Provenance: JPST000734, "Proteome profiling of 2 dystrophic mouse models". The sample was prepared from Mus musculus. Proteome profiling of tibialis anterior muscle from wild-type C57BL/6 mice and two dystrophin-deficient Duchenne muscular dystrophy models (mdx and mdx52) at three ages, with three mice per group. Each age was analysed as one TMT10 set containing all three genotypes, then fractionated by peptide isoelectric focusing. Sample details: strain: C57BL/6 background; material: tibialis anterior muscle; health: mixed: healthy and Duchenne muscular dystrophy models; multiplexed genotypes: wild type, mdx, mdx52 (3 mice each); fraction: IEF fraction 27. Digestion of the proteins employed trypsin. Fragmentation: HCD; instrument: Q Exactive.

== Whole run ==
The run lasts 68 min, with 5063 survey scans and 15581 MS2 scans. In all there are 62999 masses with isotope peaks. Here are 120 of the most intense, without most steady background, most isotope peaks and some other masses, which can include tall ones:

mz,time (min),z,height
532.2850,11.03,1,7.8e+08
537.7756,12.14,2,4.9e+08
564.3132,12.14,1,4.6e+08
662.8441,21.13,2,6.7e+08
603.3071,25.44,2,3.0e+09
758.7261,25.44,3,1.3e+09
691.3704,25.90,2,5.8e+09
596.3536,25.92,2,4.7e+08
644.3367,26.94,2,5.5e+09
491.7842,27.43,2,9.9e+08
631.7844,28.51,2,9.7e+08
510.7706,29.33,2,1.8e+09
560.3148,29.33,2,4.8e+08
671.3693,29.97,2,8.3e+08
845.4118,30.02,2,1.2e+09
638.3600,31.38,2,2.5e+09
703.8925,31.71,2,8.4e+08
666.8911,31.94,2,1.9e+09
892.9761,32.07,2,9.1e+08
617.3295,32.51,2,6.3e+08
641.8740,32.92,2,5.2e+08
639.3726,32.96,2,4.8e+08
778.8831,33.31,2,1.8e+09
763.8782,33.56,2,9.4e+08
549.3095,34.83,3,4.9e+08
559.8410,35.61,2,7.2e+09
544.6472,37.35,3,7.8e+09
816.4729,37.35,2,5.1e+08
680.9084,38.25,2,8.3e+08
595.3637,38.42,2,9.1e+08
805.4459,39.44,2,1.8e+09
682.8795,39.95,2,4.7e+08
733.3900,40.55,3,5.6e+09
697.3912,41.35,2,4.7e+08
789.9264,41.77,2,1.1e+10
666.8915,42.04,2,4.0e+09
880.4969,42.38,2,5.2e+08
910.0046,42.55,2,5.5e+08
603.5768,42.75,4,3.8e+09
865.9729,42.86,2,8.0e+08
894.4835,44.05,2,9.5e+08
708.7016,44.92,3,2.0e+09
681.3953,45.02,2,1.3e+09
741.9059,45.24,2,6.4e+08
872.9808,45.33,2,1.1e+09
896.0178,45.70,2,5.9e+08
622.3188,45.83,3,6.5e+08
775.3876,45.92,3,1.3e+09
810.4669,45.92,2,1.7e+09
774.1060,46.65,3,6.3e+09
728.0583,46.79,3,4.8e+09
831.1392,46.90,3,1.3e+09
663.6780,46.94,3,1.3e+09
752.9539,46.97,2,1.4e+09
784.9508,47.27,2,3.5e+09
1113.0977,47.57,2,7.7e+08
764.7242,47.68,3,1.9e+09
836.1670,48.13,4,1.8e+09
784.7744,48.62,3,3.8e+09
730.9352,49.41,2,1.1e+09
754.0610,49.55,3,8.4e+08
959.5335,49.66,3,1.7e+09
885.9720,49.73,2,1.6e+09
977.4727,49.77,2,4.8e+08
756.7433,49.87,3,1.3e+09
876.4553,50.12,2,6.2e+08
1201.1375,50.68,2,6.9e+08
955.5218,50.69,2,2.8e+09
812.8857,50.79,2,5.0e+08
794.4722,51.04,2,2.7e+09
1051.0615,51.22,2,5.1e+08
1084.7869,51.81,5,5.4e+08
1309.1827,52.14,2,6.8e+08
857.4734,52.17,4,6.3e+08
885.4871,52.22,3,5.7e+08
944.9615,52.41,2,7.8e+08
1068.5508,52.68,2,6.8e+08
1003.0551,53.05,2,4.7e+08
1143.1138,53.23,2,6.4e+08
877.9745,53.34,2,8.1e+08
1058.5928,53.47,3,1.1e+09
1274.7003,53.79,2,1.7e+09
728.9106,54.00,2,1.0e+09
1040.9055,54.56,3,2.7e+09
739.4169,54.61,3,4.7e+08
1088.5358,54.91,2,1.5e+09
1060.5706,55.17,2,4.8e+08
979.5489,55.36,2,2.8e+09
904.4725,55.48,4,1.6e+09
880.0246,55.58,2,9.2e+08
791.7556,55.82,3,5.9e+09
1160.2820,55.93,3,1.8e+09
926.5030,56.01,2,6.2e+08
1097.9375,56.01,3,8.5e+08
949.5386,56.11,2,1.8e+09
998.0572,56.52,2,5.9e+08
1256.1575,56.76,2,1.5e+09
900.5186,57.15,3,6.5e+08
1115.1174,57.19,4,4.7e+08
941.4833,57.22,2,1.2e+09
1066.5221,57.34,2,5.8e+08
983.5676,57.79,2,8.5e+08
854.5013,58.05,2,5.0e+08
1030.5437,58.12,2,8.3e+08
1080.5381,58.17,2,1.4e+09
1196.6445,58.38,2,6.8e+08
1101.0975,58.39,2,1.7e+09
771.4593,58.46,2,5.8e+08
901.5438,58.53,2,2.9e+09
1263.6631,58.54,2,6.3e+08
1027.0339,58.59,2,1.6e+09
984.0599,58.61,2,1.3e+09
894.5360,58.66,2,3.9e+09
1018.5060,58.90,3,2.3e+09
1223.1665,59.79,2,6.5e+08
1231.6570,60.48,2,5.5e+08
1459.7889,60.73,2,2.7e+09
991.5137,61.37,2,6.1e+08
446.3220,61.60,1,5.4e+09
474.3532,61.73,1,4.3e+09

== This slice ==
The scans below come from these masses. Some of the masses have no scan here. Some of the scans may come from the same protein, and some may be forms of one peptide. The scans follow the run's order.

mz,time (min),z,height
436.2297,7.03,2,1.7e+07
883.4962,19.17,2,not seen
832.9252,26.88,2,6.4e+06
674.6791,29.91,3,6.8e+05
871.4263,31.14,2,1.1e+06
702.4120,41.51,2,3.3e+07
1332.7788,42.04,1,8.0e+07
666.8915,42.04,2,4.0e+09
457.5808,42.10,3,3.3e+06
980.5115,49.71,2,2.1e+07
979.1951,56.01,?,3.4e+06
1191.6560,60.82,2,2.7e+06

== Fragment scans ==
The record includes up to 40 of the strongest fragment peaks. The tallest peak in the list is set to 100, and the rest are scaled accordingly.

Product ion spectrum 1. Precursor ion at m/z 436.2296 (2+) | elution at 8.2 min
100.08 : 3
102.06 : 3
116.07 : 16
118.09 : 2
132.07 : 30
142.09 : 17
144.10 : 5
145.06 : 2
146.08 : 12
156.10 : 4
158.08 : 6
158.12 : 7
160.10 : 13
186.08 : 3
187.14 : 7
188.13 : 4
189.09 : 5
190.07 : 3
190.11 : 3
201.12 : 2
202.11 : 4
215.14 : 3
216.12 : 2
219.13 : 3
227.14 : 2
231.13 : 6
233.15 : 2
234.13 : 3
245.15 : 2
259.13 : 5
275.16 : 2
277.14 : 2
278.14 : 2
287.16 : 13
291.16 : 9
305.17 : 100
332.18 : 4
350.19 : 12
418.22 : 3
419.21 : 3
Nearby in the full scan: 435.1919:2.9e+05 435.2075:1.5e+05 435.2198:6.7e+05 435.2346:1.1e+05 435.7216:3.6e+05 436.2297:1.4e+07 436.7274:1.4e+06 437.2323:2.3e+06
Call: no confident match

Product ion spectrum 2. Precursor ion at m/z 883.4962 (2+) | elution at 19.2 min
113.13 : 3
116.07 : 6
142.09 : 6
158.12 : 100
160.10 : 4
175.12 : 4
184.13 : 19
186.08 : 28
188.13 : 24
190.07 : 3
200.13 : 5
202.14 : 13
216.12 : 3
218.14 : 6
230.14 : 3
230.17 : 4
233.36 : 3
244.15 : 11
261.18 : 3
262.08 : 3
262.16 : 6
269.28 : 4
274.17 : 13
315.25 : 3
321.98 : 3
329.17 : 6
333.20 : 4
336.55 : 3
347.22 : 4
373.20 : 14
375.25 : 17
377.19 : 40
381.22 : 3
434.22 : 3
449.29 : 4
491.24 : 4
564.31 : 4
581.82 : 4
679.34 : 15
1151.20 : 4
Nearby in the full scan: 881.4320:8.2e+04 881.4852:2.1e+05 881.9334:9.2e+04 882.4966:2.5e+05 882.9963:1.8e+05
Call: none found

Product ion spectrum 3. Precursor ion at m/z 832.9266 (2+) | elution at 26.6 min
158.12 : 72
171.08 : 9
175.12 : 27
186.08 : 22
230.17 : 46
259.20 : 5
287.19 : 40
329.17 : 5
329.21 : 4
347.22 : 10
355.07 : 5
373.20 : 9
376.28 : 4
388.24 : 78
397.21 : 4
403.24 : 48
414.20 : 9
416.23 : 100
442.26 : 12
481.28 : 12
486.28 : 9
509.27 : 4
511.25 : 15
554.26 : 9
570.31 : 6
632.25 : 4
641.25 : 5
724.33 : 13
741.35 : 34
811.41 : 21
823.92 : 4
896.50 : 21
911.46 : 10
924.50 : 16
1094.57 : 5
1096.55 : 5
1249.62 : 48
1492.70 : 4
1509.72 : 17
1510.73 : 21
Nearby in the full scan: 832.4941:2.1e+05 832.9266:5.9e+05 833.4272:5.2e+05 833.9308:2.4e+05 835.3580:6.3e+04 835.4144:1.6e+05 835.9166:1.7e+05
Call: (+229.16)-GEPGPSGLP(+15.99)GPP(+15.99)GER
Posterior probability: 70%
Assignments: 175.12: y1, 741.35: y7, 911.46: y9, 1249.62: y13, 287.19: b1, 416.23: b2, 570.31: b4, 811.41: b7, 924.50: b8, 1094.57: b10, 554.26: y5-NH3, 724.33: y7-NH3, 259.20: a1, 388.24: a2, 896.50: a8, 823.92: precursor-H2O 2+, 171.08: P(+15.99)G internal, 509.27: PGPSGL internal, 230.17: cleaved tag

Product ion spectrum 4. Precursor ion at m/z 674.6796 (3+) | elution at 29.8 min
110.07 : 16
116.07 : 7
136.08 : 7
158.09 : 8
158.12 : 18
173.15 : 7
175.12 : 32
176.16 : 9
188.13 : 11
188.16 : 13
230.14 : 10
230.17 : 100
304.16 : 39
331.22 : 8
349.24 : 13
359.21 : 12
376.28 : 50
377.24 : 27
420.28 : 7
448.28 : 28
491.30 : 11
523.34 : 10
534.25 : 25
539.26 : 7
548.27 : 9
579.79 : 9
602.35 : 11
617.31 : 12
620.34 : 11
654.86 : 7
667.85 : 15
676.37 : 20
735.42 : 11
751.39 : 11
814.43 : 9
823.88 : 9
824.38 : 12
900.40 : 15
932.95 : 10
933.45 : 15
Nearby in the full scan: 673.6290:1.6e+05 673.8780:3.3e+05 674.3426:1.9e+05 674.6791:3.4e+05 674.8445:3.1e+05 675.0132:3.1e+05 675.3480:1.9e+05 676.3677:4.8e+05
Call: (+229.16)-EQEREEQLMEDK(+229.16)
Posterior probability: 99%
Assignments: 376.28: y1, 491.30: y2, 620.34: y3, 751.39: y4, 359.21: b1, 579.79: b7 2+, 823.88: b11 2+, 331.22: a1, 230.17: cleaved tag, 824.38: b11 2+ iso1
Likely interfering peptide: (+229.16)-FAPGPDTEER, charge 2, m/z 674.34; its peaks: 175.12: y1, 304.16: y2, 448.28: b2, 534.25: y4, 602.35: b4, 814.43: b6, 900.40: y8

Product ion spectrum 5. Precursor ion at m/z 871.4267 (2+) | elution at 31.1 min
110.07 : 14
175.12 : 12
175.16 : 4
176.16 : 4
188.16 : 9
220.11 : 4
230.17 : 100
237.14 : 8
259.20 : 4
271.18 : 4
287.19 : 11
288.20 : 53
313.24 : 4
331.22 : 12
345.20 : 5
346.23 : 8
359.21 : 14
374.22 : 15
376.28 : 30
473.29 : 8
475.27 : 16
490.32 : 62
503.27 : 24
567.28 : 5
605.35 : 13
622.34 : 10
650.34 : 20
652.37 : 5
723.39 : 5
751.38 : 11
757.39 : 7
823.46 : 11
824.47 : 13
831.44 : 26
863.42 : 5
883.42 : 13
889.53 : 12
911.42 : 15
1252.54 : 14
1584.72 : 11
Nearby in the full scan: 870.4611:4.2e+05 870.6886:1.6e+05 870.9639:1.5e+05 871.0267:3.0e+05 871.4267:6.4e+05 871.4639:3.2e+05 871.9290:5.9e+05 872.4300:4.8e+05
Call: (+229.16)-GSEFTC(+57.02)PEDNK(+229.16)
Posterior probability: 99%
Assignments: 376.28: y1, 490.32: y2, 605.35: y3, 831.44: y5, 287.19: b1, 374.22: b2, 503.27: b3, 650.34: b4, 751.38: b5, 911.42: b6, 1252.54: b9, 473.29: y2-NH3, 259.20: a1, 346.23: a2, 475.27: a3, 622.34: a4, 723.39: a5, 883.42: a6, 230.17: cleaved tag

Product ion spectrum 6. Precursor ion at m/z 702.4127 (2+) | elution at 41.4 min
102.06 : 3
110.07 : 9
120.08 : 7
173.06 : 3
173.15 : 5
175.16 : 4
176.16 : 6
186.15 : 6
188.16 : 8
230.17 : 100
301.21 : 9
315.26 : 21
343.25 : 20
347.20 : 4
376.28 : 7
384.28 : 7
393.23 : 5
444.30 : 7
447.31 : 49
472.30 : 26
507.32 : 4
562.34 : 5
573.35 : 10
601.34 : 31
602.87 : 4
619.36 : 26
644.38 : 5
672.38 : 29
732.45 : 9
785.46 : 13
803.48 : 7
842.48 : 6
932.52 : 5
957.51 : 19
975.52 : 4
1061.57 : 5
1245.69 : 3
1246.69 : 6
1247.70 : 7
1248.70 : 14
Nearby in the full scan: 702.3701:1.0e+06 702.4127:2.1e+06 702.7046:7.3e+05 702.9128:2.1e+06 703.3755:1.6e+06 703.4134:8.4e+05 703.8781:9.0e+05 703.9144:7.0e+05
Call: (+229.16)-IEEALGDK(+229.16)A
Posterior probability: 99%
Assignments: 447.31: y2, 562.34: y3, 619.36: y4, 732.45: y5, 803.48: y6, 932.52: y7, 1061.57: y8, 343.25: b1, 472.30: b2, 601.34: b3, 672.38: b4, 785.46: b5, 842.48: b6, 957.51: b7, 315.26: a1, 444.30: a2, 573.35: a3, 644.38: a4, 173.06: GD internal, 102.06: imm E, 230.17: cleaved tag

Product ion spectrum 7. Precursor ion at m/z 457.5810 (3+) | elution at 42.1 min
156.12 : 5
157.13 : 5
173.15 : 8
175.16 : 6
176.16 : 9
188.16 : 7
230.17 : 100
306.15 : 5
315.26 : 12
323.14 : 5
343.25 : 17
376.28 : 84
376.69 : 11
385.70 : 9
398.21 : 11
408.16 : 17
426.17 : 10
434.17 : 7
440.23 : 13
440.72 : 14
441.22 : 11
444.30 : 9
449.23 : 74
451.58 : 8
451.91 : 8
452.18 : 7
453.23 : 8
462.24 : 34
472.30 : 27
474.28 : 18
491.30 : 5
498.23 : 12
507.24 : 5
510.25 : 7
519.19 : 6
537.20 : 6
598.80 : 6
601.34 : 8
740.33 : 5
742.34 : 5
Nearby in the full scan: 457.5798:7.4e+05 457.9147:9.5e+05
Call: none found

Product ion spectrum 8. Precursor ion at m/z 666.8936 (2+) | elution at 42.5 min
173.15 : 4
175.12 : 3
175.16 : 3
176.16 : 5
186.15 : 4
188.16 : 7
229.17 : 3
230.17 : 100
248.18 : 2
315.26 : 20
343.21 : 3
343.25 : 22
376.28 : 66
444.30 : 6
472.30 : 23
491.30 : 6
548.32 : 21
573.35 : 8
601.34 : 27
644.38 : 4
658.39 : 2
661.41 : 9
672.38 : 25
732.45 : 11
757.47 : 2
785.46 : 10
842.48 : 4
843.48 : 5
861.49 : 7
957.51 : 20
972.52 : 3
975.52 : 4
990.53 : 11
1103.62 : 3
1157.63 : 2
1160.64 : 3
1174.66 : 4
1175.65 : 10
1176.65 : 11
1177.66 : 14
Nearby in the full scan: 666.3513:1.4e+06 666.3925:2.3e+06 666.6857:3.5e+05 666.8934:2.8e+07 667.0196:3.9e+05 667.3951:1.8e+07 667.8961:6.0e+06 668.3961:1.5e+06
Against scan 6, this peptide measures about 71.04 Da lighter. Recurring here: that scan's b1, b2, b3, b4, b5, b6 and b7. Shifted by that mass: that scan's y2 to 376.28 (y1 here), y3 to 491.30 (y2 here), y4 to 548.32 (y3 here), y5 to 661.41 (y4 here), y6 to 732.45 (y5 here).
Call: (+229.16)-IEEALGDK(+229.16)
Posterior probability: 99%
Assignments: 376.28: y1, 491.30: y2, 548.32: y3, 661.41: y4, 732.45: y5, 861.49: y6, 990.53: y7, 343.25: b1, 472.30: b2, 601.34: b3, 672.38: b4, 785.46: b5, 842.48: b6, 957.51: b7, 644.38: y4-NH3, 843.48: y6-H2O, 972.52: y7-H2O, 315.26: a1, 444.30: a2, 573.35: a3, 757.47: a5, 230.17: cleaved tag

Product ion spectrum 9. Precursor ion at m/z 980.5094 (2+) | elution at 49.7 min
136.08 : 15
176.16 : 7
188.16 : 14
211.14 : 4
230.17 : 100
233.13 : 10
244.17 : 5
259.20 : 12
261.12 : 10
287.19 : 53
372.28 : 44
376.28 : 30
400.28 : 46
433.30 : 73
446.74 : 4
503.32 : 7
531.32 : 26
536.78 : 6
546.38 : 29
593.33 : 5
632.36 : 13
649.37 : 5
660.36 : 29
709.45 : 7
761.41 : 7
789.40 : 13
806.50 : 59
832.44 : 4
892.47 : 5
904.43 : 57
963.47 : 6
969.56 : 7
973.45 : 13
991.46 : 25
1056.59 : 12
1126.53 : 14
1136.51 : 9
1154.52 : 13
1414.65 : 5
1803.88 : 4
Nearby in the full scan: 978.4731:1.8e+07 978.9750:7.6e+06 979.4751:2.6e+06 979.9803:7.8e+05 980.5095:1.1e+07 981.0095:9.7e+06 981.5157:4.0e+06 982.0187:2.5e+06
Call: (+229.16)-GIMEEDSYPYIGK(+229.16)
Posterior probability: 99%
Assignments: 376.28: y1, 433.30: y2, 546.38: y3, 709.45: y4, 806.50: y5, 969.56: y6, 1056.59: y7, 287.19: b1, 400.28: b2, 531.32: b3, 660.36: b4, 789.40: b5, 904.43: b6, 991.46: b7, 1154.52: b8, 1414.65: b10, 973.45: b7-H2O, 1136.51: b8-H2O, 259.20: a1, 372.28: a2, 503.32: a3, 632.36: a4, 761.41: a5, 963.47: a7, 1126.53: a8, 233.13: YP-CO internal, 261.12: YP internal, 136.08: imm Y, 230.17: cleaved tag

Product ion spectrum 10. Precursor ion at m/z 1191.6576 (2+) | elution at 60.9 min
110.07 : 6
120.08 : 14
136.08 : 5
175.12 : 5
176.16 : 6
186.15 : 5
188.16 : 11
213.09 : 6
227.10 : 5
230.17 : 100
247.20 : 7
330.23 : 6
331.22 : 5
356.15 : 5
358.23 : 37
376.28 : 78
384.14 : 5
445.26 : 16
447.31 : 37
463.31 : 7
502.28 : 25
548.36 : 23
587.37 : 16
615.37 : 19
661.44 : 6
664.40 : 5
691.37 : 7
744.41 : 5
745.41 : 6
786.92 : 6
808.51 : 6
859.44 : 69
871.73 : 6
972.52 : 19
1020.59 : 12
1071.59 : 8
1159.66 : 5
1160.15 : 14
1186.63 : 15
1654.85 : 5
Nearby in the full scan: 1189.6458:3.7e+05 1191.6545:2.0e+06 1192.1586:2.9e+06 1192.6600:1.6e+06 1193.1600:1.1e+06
Call: (+229.16)-QSGIEDLVNIEM(+15.99)FLTAK(+229.16)
Posterior probability: 99%
Assignments: 376.28: y1, 447.31: y2, 548.36: y3, 661.44: y4, 808.51: y5, 358.23: b1, 445.26: b2, 502.28: b3, 615.37: b4, 744.41: b5, 859.44: b6, 972.52: b7, 1071.59: b8, 1020.59: y7-CH4SO, 330.23: a1, 587.37: a4, 1159.66: precursor-CH4SO 2+, 120.08: imm F, 230.17: cleaved tag

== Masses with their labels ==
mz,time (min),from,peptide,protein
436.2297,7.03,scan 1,unknown,-
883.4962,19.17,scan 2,unknown,-
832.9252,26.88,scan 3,(+229.16)-GEPGPSGLP(+15.99)GPP(+15.99)GER (uncertain),"Col1a1, if the peptide is right"
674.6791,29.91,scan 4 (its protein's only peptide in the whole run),(+229.16)-EQEREEQLMEDK(+229.16),Tnrc6b (rests on one peptide)
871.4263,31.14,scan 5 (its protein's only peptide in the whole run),(+229.16)-GSEFTC(+57.02)PEDNK(+229.16),Filip1 (rests on one peptide)
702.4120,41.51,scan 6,(+229.16)-IEEALGDK(+229.16)A,Eno3
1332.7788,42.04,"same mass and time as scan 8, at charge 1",(+229.16)-IEEALGDK(+229.16),Eno3
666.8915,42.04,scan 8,(+229.16)-IEEALGDK(+229.16),Eno3
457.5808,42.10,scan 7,unknown,-
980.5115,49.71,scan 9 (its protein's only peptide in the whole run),(+229.16)-GIMEEDSYPYIGK(+229.16),Ctsh (rests on one peptide)
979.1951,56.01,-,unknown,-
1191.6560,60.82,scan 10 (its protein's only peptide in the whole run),(+229.16)-QSGIEDLVNIEM(+15.99)FLTAK(+229.16),Maea (rests on one peptide)

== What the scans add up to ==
- Scans 6 and 8: 2 peptides of Beta-enolase (Eno3, P21550). These scans cover residues 413-421 of its 434 residues.